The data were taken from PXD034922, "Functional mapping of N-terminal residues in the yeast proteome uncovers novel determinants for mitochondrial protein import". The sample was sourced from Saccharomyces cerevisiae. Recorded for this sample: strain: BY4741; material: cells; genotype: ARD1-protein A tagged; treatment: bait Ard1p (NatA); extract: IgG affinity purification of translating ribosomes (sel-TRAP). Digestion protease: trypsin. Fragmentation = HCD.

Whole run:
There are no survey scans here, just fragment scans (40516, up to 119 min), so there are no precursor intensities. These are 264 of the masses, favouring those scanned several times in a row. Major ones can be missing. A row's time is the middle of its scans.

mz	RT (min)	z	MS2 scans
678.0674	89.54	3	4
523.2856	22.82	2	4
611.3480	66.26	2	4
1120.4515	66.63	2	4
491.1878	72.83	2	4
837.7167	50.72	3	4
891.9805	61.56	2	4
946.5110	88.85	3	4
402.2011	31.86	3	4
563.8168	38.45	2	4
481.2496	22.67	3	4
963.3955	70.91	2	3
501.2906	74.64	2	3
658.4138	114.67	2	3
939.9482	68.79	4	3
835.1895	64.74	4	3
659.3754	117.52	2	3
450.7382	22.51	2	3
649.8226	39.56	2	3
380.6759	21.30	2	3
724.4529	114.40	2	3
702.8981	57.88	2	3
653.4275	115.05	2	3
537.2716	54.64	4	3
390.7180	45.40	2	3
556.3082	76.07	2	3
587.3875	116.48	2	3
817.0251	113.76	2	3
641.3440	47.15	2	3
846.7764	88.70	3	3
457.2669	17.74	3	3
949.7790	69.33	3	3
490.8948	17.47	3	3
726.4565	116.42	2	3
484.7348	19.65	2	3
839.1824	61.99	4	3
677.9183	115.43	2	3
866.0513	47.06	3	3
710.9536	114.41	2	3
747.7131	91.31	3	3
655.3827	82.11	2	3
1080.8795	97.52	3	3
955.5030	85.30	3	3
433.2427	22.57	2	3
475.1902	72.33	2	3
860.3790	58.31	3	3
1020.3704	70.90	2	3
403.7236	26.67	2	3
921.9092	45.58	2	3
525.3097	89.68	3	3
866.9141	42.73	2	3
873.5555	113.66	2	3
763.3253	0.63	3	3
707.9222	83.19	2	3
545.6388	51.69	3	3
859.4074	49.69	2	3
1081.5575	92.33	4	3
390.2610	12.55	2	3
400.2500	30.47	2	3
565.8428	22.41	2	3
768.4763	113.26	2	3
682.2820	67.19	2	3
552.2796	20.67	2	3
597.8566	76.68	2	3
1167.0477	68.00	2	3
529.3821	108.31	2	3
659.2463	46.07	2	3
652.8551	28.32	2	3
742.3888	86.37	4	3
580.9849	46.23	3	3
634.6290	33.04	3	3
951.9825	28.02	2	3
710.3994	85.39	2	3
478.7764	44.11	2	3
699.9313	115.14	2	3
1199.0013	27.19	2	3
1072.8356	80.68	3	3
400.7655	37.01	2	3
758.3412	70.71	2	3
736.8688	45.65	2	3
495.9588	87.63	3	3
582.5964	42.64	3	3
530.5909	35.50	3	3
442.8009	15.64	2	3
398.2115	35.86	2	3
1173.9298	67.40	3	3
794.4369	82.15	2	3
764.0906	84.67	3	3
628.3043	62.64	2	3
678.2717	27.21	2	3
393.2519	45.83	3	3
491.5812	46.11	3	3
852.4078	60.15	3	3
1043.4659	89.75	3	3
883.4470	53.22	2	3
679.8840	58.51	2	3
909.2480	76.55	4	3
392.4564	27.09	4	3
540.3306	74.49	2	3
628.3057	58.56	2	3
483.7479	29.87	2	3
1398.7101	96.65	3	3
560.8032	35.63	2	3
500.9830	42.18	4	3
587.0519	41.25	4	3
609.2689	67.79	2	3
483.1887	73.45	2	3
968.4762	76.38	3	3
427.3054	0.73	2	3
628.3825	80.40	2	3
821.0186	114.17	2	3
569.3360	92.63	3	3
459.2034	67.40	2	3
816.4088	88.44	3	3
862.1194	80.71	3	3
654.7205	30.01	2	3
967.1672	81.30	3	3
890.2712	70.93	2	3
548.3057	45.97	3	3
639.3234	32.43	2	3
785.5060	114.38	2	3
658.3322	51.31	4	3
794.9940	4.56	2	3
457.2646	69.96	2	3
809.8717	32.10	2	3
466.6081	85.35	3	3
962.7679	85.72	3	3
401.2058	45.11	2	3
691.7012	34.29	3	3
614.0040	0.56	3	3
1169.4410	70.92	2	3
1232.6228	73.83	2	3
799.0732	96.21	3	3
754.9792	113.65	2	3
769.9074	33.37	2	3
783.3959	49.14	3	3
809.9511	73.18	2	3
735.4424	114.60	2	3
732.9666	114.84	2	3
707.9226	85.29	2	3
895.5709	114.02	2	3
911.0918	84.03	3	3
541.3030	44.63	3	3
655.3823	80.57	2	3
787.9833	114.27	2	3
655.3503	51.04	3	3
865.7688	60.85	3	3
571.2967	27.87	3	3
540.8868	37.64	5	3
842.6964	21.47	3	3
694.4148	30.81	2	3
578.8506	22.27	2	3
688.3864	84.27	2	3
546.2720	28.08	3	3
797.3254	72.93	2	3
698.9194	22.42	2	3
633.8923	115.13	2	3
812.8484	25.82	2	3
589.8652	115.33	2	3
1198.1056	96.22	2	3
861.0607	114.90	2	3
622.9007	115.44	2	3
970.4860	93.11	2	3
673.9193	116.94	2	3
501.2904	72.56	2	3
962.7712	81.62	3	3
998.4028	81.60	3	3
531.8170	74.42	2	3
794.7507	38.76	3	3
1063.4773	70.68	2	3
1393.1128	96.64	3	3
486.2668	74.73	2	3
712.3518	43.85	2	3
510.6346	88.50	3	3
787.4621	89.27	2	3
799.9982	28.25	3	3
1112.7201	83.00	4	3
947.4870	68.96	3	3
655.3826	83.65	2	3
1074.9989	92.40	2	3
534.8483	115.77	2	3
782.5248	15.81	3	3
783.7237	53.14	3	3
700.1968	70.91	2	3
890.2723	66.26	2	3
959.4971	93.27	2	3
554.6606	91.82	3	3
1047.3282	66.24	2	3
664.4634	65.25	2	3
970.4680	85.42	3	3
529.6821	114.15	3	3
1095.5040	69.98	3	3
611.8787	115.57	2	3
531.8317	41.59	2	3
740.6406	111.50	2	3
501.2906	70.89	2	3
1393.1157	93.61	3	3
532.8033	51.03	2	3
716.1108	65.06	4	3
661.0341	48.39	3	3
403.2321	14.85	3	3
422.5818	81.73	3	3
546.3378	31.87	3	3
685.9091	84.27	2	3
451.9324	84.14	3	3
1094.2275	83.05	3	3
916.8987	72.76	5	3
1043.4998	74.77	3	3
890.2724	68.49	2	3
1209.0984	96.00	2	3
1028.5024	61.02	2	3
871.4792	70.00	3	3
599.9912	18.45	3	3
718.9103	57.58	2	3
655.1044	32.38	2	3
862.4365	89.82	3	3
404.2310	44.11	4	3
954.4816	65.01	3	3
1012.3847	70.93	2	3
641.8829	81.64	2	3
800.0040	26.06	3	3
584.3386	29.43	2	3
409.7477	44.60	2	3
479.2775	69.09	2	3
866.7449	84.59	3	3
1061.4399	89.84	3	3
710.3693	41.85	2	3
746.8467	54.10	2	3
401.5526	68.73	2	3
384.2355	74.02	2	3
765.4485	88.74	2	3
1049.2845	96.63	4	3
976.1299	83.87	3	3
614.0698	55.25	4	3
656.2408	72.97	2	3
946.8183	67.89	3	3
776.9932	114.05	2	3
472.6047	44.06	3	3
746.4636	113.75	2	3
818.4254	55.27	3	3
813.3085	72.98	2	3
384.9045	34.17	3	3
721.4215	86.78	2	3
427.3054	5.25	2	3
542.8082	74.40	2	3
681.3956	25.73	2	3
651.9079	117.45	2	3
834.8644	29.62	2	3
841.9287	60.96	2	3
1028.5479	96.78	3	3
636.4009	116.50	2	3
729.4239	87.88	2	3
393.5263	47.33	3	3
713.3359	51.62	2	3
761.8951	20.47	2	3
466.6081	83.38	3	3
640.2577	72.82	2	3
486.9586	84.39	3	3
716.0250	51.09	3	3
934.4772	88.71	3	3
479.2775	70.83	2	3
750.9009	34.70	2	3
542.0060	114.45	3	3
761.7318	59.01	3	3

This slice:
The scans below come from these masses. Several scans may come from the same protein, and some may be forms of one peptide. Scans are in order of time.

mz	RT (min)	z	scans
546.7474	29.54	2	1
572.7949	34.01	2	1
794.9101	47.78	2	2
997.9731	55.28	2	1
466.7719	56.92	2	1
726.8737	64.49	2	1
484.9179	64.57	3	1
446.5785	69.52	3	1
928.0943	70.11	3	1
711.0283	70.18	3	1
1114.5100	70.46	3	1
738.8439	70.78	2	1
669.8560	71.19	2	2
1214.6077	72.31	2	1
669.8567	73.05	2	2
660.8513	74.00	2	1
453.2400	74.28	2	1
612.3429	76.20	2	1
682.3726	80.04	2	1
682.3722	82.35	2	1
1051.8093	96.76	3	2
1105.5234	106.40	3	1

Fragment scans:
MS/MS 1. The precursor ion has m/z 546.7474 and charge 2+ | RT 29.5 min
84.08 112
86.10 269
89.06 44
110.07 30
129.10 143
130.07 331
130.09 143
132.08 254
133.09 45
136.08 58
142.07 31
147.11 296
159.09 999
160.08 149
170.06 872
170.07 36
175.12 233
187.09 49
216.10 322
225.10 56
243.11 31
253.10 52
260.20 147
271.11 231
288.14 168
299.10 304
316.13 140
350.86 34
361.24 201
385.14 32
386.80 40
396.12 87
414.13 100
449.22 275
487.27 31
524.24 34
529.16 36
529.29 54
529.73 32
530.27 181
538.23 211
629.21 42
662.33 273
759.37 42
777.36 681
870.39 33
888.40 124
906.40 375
Sequence: WEDDGETLK [confident]
What each peak is:
immonium K-NH3	84.08
immonium L/I	86.10
y1-H2O	129.10
y1-NH3	130.09
y1	147.11
immonium W	159.09
y2	260.20
a2	288.14
b2	316.13
y3	361.24
y5-H2O	529.29
prec-NH3²⁺	538.23
y6	662.33
y7	777.36
y8-H2O	888.40
y8	906.40

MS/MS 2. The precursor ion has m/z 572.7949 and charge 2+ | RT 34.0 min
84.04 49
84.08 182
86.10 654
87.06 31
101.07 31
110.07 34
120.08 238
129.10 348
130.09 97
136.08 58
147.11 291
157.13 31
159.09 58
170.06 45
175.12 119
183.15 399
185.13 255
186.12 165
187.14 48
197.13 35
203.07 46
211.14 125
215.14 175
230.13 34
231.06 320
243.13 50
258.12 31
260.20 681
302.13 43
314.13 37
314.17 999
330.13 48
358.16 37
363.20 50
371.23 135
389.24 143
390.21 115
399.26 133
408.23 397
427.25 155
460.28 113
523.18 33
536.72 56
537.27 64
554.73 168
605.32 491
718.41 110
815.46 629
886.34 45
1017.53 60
Sequence: DDVPIGSSNLK [confident]
What each peak is:
immonium K-NH3	84.08
immonium L/I	86.10
immonium N	87.06
y1-H2O	129.10
y1-NH3	130.09
y1	147.11
PI-CO internal	183.15
VP internal	197.13
a2	203.07
PI internal	211.14
b2	231.06
y2	260.20
a3	302.13
b3	330.13
y8²⁺	408.23
y6	605.32
y7	718.41
y8	815.46

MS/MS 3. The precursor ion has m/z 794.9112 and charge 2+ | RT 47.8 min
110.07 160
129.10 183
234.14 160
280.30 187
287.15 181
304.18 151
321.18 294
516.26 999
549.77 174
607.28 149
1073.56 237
Sequence: FRPDPAWVEAVSSK [fairly confident]
What each peak is:
y1-H2O	129.10
y2	234.14
b2-NH3	287.15
b2	304.18
y3	321.18
b4	516.26
b9²⁺	549.77
y10	1073.56

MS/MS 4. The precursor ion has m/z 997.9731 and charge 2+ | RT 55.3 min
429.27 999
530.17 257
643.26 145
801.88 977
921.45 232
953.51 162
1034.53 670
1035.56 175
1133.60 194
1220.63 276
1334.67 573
Sequence: SDDETINSVITTEENTVK [fairly confident]
What each peak is:
b5-H2O	530.17
b6-H2O	643.26
y8	921.45
y9	1034.53
y10	1133.60
y11	1220.63
y12	1334.67

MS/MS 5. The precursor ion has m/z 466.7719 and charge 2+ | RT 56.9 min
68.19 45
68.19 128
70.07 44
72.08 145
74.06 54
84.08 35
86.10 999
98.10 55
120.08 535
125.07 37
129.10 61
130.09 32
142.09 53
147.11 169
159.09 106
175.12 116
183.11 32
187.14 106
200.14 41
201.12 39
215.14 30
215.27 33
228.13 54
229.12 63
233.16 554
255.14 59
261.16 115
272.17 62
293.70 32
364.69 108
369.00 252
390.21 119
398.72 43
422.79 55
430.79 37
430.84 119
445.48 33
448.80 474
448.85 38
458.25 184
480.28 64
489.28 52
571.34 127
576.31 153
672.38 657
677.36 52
Sequence: FITIWPR [confident]
What each peak is:
immonium P	70.07
immonium T	74.06
immonium L/I	86.10
immonium F	120.08
immonium W	159.09
y1	175.12
IT-CO internal	187.14
IT internal	215.14
a2	233.16
y2-NH3	255.14
b2	261.16
y2	272.17
y3	458.25
y4	571.34
y5	672.38

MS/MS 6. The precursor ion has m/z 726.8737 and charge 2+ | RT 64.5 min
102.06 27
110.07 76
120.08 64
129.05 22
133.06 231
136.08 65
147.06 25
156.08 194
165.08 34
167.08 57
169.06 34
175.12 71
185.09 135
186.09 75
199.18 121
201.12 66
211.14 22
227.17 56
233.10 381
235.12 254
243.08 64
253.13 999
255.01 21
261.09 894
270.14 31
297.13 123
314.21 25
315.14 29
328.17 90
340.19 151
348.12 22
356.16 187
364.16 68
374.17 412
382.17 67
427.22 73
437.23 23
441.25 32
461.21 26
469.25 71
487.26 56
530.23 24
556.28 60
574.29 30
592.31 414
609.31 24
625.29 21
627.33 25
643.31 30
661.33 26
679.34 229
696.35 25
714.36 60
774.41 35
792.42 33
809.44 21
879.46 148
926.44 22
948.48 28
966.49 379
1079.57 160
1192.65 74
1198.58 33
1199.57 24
Sequence: EMIISSLSPLEPH [confident]
What each peak is:
a1	102.06
immonium H	110.07
y1	156.08
SP-H2O internal	167.08
SP internal	185.09
II-CO internal	199.18
IS internal	201.12
PL internal	211.14
II internal	227.17
a2	233.10
y2-H2O	235.12
b2-H2O	243.08
y2	253.13
b2	261.09
IIS internal	314.21
PLE internal	340.19
b3-H2O	356.16
y3-H2O	364.16
b3	374.17
y3	382.17
SPLE internal	427.22
b4-H2O	469.25
b4	487.26
b5-H2O	556.28
b5	574.29
y5	592.31
b6-H2O	643.31
b6	661.33
y6	679.34
b7	774.41
y7	792.42
y8	879.46
y9-H2O	948.48
y9	966.49
y10	1079.57
y11	1192.65

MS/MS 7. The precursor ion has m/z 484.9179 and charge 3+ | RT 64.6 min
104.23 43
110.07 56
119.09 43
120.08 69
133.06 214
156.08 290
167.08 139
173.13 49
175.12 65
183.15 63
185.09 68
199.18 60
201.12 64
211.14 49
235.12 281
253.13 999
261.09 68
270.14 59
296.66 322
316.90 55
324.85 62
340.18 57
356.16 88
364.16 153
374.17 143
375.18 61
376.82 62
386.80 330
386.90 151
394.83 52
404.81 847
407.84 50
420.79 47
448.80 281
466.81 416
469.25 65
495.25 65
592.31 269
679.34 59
The same neutral mass as scan 6, in a different charge state and at about the same time. Shared peaks include that scan's b2, b3, y1, y2, y5 and y6.
Sequence: EMIISSLSPLEPH [confident]
What each peak is:
immonium H	110.07
y1	156.08
SP-H2O internal	167.08
IS-CO internal	173.13
PL-CO internal	183.15
SP internal	185.09
IS internal	201.12
PL internal	211.14
y2-H2O	235.12
y2	253.13
b2	261.09
y5²⁺	296.66
PLE internal	340.18
b3-H2O	356.16
y3-H2O	364.16
b3	374.17
SSLS internal	375.18
b4-H2O	469.25
y4	495.25
y5	592.31
y6	679.34

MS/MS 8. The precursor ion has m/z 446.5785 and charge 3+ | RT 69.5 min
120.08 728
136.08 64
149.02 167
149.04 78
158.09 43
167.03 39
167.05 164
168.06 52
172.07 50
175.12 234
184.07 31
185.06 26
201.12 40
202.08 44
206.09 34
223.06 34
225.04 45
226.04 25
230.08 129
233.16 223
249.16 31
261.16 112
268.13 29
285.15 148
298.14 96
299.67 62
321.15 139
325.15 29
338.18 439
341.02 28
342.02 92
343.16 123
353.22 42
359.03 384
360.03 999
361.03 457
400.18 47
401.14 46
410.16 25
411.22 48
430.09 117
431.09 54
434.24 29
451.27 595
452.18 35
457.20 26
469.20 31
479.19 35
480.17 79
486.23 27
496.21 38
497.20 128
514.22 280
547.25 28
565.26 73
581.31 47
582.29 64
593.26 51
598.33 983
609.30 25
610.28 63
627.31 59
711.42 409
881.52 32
Sequence: NDINGLLFLYR [confident]
What each peak is:
immonium F	120.08
immonium Y	136.08
y1-NH3	158.09
NG internal	172.07
y1	175.12
a2	202.08
b2	230.08
LF-CO internal	233.16
LF internal	261.16
ING internal	285.15
y4²⁺	299.67
y2-NH3	321.15
b3-H2O	325.15
y2	338.18
b3	343.16
DING internal	400.18
y3-NH3	434.24
y3	451.27
b4	457.20
a5	486.23
b5-H2O	496.21
b5-NH3	497.20
b5	514.22
y4-NH3	581.31
y4	598.33
b6-H2O	609.30
b6-NH3	610.28
b6	627.31
y5	711.42
y7	881.52

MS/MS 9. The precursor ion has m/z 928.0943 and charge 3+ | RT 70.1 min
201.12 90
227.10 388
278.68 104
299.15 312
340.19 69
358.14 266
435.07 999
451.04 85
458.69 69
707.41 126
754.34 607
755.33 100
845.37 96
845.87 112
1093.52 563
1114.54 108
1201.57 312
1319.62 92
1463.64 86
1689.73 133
Sequence: LPAGEDGNPLEPEMMSDEYYIAAAAK [tentative]
What each peak is:
y2-NH3	201.12
EP internal	227.10
PLE internal	340.19
PEM internal	358.14
y7	707.41
b8	754.34
y15²⁺	845.37
y15²⁺ M+1	845.87
b11	1093.52
y10	1114.54
y11	1201.57
b13	1319.62
y13	1463.64
y15	1689.73

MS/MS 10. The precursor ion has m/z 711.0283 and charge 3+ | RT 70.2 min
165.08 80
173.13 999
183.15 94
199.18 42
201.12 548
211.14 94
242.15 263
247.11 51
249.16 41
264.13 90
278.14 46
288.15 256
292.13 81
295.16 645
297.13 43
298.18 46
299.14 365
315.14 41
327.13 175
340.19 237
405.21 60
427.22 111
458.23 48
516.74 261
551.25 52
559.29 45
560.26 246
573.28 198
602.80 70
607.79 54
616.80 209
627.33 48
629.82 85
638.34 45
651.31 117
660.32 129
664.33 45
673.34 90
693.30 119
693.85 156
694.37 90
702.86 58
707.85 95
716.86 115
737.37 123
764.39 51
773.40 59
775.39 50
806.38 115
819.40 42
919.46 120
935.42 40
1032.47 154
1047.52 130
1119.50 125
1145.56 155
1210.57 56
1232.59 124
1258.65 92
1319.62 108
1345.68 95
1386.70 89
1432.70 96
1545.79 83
Sequence: SLSPLEPHSQNEILQYYL [fairly confident]
What each peak is:
a2	173.13
b2	201.12
b3	288.15
y2	295.16
LSP internal	298.18
PLE internal	340.19
LQY internal	405.21
SPLE internal	427.22
y3	458.23
b6	627.33
b12-H2O²⁺	651.31
b12²⁺	660.32
PHSQNE internal	693.30
b13-H2O²⁺	707.85
b13²⁺	716.86
b14-H2O²⁺	764.39
b14²⁺	773.40
b12	1319.62
b13	1432.70
b14	1545.79

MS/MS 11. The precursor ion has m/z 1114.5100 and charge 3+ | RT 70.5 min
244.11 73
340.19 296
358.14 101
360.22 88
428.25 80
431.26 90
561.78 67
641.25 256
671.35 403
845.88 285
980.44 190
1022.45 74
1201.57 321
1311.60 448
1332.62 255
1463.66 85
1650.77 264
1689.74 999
Sequence: GWADKLPAGEDGNPLEPEMMSDEYYIAAAAK isolated at M+2 [fairly confident]
What each peak is:
b2	244.11
PLE internal	340.19
PEM internal	358.14
y4	360.22
ADKL internal	428.25
y5	431.26
b6	671.35
y11	1201.57
b13	1311.60
y12	1332.62
y13	1463.66
b16	1650.77
y15	1689.74

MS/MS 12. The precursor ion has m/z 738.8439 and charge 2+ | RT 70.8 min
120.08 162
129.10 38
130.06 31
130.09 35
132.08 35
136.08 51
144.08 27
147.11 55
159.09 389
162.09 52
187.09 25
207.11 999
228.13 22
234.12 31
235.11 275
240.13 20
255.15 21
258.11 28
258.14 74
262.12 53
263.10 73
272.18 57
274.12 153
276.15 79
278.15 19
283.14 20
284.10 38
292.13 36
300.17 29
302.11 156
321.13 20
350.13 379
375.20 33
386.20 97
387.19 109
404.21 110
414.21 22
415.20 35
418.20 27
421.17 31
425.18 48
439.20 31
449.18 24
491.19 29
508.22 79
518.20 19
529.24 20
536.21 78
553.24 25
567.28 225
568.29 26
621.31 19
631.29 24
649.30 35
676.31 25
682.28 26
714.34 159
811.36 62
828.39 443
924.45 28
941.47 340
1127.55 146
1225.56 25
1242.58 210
Sequence: SFDWLNFYQEK [confident]
What each peak is:
immonium F	120.08
y1-H2O	129.10
y1-NH3	130.09
immonium Y	136.08
y1	147.11
immonium W	159.09
a2	207.11
LN internal	228.13
NF-CO internal	234.12
b2	235.11
QE internal	258.11
y2-H2O	258.14
NF internal	262.12
FD internal	263.10
WL-CO internal	272.18
DW-CO internal	274.12
y2	276.15
YQ internal	292.13
WL internal	300.17
DW internal	302.11
b3	350.13
LNF internal	375.20
y3-H2O	386.20
y3-NH3	387.19
y3	404.21
WLN internal	414.21
DWL internal	415.20
YQE internal	421.17
NFY internal	425.18
FYQ internal	439.20
FDW internal	449.18
a4	508.22
b4-H2O	518.20
DWLN internal	529.24
b4	536.21
NFYQ internal	553.24
y4	567.28
b5-H2O	631.29
b5	649.30
y5	714.34
y6-NH3	811.36
y6	828.39
y7-NH3	924.45
y7	941.47
y8	1127.55
y9-NH3	1225.56
y9	1242.58

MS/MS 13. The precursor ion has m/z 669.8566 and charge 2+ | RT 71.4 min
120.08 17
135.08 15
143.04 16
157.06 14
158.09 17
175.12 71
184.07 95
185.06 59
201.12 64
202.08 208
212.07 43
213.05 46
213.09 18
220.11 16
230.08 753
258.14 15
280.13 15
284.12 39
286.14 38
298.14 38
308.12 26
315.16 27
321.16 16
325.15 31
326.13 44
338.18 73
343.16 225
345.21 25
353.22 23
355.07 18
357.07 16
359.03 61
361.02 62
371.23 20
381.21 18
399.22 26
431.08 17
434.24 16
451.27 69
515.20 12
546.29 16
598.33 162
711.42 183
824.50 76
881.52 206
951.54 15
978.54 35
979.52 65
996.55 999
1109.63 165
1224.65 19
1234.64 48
Compared with scan 8, this peptide measures about 0.98 Da heavier. Recurring here: scan 8's b2, b3, y1, y2, y3, y4, y5 and y7. Shifted by that mass: scan 8's b5 to 515.20.
Sequence: NDIN[Deamidated]GLLFLYR [confident]
What each peak is:
immonium F	120.08
y1-NH3	158.09
y1	175.12
a2	202.08
b2-H2O	212.07
b2-NH3	213.05
b2	230.08
IN[Deamidated]G internal	286.14
a3	315.16
y2-NH3	321.16
b3-H2O	325.15
b3-NH3	326.13
y2	338.18
b3	343.16
IN[Deamidated]GL internal	399.22
y3-NH3	434.24
y3	451.27
b5	515.20
y4	598.33
y5	711.42
y6	824.50
y7	881.52
y8-NH3	979.52
y8	996.55
y9	1109.63

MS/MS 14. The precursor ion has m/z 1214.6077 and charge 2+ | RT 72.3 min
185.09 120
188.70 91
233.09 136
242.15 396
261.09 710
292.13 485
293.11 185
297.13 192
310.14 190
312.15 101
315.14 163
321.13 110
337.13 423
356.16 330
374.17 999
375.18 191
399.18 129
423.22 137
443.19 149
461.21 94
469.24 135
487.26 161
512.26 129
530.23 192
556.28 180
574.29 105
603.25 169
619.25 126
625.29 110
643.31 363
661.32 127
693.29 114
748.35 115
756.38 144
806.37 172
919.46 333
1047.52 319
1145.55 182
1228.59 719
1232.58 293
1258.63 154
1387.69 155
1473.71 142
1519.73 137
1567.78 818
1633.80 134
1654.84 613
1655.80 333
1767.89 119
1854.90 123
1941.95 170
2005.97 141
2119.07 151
Compared with scan 6, the neutral mass is about 975.47 Da heavier. Shared peaks include scan 6's b2, b3, b4, b5 and b6. Shifted by that mass: that scan's y2 to 1228.59 (y10 here), y5 to 1567.78 (y13 here), y7 to 1767.89 (y15 here), y8 to 1854.90 (y16 here), y9 to 1941.95 (y17 here).
Sequence: EMIISSLSPLEPHSQNEILQY [confident]
What each peak is:
SP internal	185.09
a2	233.09
LQ internal	242.15
b2	261.09
y2-H2O	292.13
y2-NH3	293.11
y2	310.14
b3-H2O	356.16
b3	374.17
y3	423.22
b4-H2O	469.24
b4	487.26
b5-H2O	556.28
b5	574.29
b6-H2O	643.31
b6	661.32
PHSQNE internal	693.29
b7-H2O	756.38
y16-NH3²⁺	919.46
y10	1228.59
y13	1567.78
y15	1767.89
y16	1854.90
y17	1941.95
b18	2005.97
b19	2119.07

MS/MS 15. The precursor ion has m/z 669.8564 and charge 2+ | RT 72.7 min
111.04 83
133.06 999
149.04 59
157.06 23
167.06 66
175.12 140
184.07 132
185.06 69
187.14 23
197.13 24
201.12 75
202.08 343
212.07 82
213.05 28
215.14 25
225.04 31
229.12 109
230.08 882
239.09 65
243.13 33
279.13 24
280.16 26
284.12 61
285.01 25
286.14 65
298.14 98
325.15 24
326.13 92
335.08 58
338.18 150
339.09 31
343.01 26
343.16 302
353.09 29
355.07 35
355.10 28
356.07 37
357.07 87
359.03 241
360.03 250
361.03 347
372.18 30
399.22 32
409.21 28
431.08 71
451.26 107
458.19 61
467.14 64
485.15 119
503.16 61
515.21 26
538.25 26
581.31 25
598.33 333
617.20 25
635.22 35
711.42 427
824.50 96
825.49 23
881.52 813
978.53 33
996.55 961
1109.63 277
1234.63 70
Same precursor as scan 13. The peaks in common include that scan's y2, y3, y4, y5, y6, y7, y8 and y9.
Sequence: NDIN[Deamidated]GLLFLYR [confident]
What each peak is:
y1	175.12
DI-CO internal	201.12
a2	202.08
b2-H2O	212.07
b2-NH3	213.05
DI internal	229.12
b2	230.08
IN[Deamidated]G internal	286.14
b3-H2O	325.15
b3-NH3	326.13
y2	338.18
b3	343.16
IN[Deamidated]GL internal	399.22
y3	451.26
b4	458.19
b5	515.21
y4-NH3	581.31
y4	598.33
y5	711.42
y6	824.50
y7	881.52
y8	996.55
y9	1109.63

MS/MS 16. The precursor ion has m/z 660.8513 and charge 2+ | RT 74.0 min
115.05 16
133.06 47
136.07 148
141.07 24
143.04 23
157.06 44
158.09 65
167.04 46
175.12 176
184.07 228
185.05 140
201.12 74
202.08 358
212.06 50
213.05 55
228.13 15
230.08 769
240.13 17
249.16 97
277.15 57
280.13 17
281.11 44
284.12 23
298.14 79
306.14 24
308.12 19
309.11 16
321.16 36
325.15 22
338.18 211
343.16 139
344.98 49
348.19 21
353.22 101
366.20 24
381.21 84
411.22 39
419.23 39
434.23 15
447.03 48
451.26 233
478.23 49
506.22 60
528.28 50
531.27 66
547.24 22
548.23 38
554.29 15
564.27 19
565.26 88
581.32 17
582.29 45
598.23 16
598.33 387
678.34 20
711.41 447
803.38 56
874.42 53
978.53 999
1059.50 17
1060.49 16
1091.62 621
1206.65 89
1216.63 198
Against scan 8, the neutral mass is about 17.03 Da lighter. The peaks in common include scan 8's b2, b3, y1, y2, y3, y4 and y5.
Sequence: NDIN[Ammonia-loss]GLLFLYR [leaning]
What each peak is:
immonium Y	136.07
y1-NH3	158.09
y1	175.12
a2	202.08
b2-H2O	212.06
b2-NH3	213.05
b2	230.08
LY-CO internal	249.16
LY internal	277.15
y2-NH3	321.16
b3-H2O	325.15
y2	338.18
b3	343.16
IN[Ammonia-loss]GL internal	381.21
y3-NH3	434.23
y3	451.26
y4	598.33
y5	711.41
y8	978.53
y9	1091.62
y10	1206.65

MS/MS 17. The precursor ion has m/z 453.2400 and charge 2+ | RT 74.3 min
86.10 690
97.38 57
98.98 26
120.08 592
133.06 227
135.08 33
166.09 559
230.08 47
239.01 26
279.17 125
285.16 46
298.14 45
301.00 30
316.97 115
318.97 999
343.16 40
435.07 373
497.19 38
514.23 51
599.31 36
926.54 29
Relative to scan 8, the neutral mass is about 432.25 Da lighter. Recurring here: that scan's b2, b3 and b5. Shifted by that mass: that scan's y4 to 166.09 (y1 here), y5 to 279.17 (y2 here).
Sequence: NDINGLLF [confident]
What each peak is:
immonium L/I	86.10
immonium F	120.08
y1	166.09
b2	230.08
y2	279.17
ING internal	285.16
b3	343.16
b5-NH3	497.19
b5	514.23

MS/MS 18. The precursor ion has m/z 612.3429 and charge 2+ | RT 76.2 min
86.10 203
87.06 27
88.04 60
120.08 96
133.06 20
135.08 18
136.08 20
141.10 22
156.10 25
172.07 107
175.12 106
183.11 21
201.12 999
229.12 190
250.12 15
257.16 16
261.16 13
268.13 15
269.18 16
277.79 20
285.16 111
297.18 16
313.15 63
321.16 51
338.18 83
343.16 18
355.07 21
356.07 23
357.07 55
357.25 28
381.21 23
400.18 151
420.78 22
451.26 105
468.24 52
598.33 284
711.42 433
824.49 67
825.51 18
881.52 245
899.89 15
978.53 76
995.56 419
Relative to scan 8, the neutral mass is about 114.04 Da lighter. Shared peaks include that scan's y1, y2, y3, y4, y5 and y7. Shifted by that mass: scan 8's b3 to 229.12 (b2 here), b4 to 343.16 (b3 here), b5 to 400.18 (b4 here).
Sequence: DINGLLFLYR [confident]
What each peak is:
immonium L/I	86.10
immonium N	87.06
a1	88.04
immonium F	120.08
immonium Y	136.08
NG internal	172.07
y1	175.12
a2	201.12
b2	229.12
LF internal	261.16
ING internal	285.16
y2-NH3	321.16
y2	338.18
b3	343.16
b4	400.18
y3	451.26
y4	598.33
y5	711.42
y6	824.49
y7	881.52
y8-NH3	978.53
y8	995.56

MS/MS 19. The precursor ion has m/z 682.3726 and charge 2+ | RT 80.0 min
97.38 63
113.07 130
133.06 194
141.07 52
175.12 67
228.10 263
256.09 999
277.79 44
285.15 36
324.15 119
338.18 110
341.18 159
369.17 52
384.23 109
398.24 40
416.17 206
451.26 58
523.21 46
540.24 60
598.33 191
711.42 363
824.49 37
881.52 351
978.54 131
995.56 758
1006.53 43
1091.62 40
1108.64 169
Relative to scan 8, the neutral mass is about 26.02 Da heavier. Shared peaks include that scan's y1, y2, y3, y4, y5 and y7. Shifted by that mass: that scan's b2 to 256.09, b3 to 369.17, b5 to 540.24.
Sequence: [Delta:H(2)C(2)]-NDINGLLFLYR [fairly confident]
What each peak is:
a1	113.07
b1	141.07
y1	175.12
a2	228.10
b2	256.09
ING internal	285.15
y2	338.18
a3	341.18
b3	369.17
INGL internal	398.24
y3	451.26
b5-NH3	523.21
b5	540.24
y4	598.33
y5	711.42
y6	824.49
y7	881.52
y8-NH3	978.54
y8	995.56
y9-NH3	1091.62
y9	1108.64

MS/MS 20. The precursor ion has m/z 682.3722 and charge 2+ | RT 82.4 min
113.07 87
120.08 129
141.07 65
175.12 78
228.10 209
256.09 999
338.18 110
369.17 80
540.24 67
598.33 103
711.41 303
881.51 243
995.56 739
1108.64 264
The same precursor as scan 19, but 2 min later. Recurring here: that scan's b5, y1, y2, y4, y5, y7, y8 and y9.
Sequence: [Delta:H(2)C(2)]-NDINGLLFLYR [fairly confident]
What each peak is:
a1	113.07
immonium F	120.08
b1	141.07
y1	175.12
a2	228.10
b2	256.09
y2	338.18
b3	369.17
b5	540.24
y4	598.33
y5	711.41
y7	881.51
y8	995.56
y9	1108.64

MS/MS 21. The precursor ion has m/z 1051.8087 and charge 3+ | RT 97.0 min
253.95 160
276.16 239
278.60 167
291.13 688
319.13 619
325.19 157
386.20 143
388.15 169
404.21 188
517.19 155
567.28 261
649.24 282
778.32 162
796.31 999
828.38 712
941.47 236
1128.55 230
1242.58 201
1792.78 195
Sequence: [Delta:H(2)C(2)]-EYSENFPLNEISNNSFDWLNFYQEK [tentative]
What each peak is:
y2	276.16
a2	291.13
b2	319.13
PLN internal	325.19
y3-H2O	386.20
b3-H2O	388.15
y3	404.21
b4-H2O	517.19
y4	567.28
b5	649.24
b6	796.31
y6	828.38
y7	941.47
y9	1242.58

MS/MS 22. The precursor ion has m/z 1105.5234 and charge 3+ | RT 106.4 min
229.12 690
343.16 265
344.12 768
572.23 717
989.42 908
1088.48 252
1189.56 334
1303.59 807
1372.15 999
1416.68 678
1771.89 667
Sequence: DLNNDPSEETLESVIELLNTVGEQFEHDK [fairly confident]
What each peak is:
b2	229.12
b3	343.16
NND internal	344.12
b5	572.23
y8	989.42
y9	1088.48
y10	1189.56
y11	1303.59
y24²⁺	1372.15
y12	1416.68
y15	1771.89

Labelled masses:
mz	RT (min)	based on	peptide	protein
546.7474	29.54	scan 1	WEDDGETLK	TIF4632
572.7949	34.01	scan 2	DDVPIGSSNLK	NAT1
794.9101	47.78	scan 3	FRPDPAWVEAVSSK	TIF4632
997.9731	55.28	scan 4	SDDETINSVITTEENTVK	TIF4632
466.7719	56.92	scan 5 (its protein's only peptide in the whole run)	FITIWPR	NVJ2 (rests on one peptide)
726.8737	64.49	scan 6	EMIISSLSPLEPH	NAT1
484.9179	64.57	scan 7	EMIISSLSPLEPH	NAT1
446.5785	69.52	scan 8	NDINGLLFLYR	NAT1
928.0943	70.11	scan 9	LPAGEDGNPLEPEMMSDEYYIAAAAK (uncertain)	TIF4632, if the peptide is right
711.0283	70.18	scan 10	SLSPLEPHSQNEILQYYL	NAT1
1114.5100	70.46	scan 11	GWADKLPAGEDGNPLEPEMMSDEYYIAAAAK isolated at M+2	TIF4632
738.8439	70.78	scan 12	SFDWLNFYQEK	NAT1
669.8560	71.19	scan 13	NDIN[Deamidated]GLLFLYR	NAT1
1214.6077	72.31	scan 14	EMIISSLSPLEPHSQNEILQY	NAT1
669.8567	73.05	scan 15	NDIN[Deamidated]GLLFLYR	NAT1
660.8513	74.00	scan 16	NDIN[Ammonia-loss]GLLFLYR (uncertain)	NAT1, if the peptide is right
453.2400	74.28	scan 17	NDINGLLF	NAT1
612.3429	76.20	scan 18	DINGLLFLYR	NAT1
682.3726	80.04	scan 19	[Delta:H(2)C(2)]-NDINGLLFLYR	NAT1
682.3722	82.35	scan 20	[Delta:H(2)C(2)]-NDINGLLFLYR	NAT1
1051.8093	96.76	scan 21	[Delta:H(2)C(2)]-EYSENFPLNEISNNSFDWLNFYQEK (only a guess)	NAT1, if the peptide is right
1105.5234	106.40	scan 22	DLNNDPSEETLESVIELLNTVGEQFEHDK	TIF4632

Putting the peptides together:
- Scans 1, 3, 4, 11 and 22: 5 peptides of Eukaryotic initiation factor 4F subunit p130 (TIF4632, P39936). These scans cover residues 351-368, 437-450, 598-606, 670-700 and 734-762 of its 914 residues. Scan 9 may belong here too.
- Scans 2, 6, 7, 8, 10, 12, 13, 14, 15, 17, 18, 19 and 20: 8 peptides of N-terminal acetyltransferase A complex subunit NAT1 (NAT1, P12945). These scans cover residues 794-804, 808-818 and 821-854 of its 854 residues. Scans 16 and 21 may belong here too.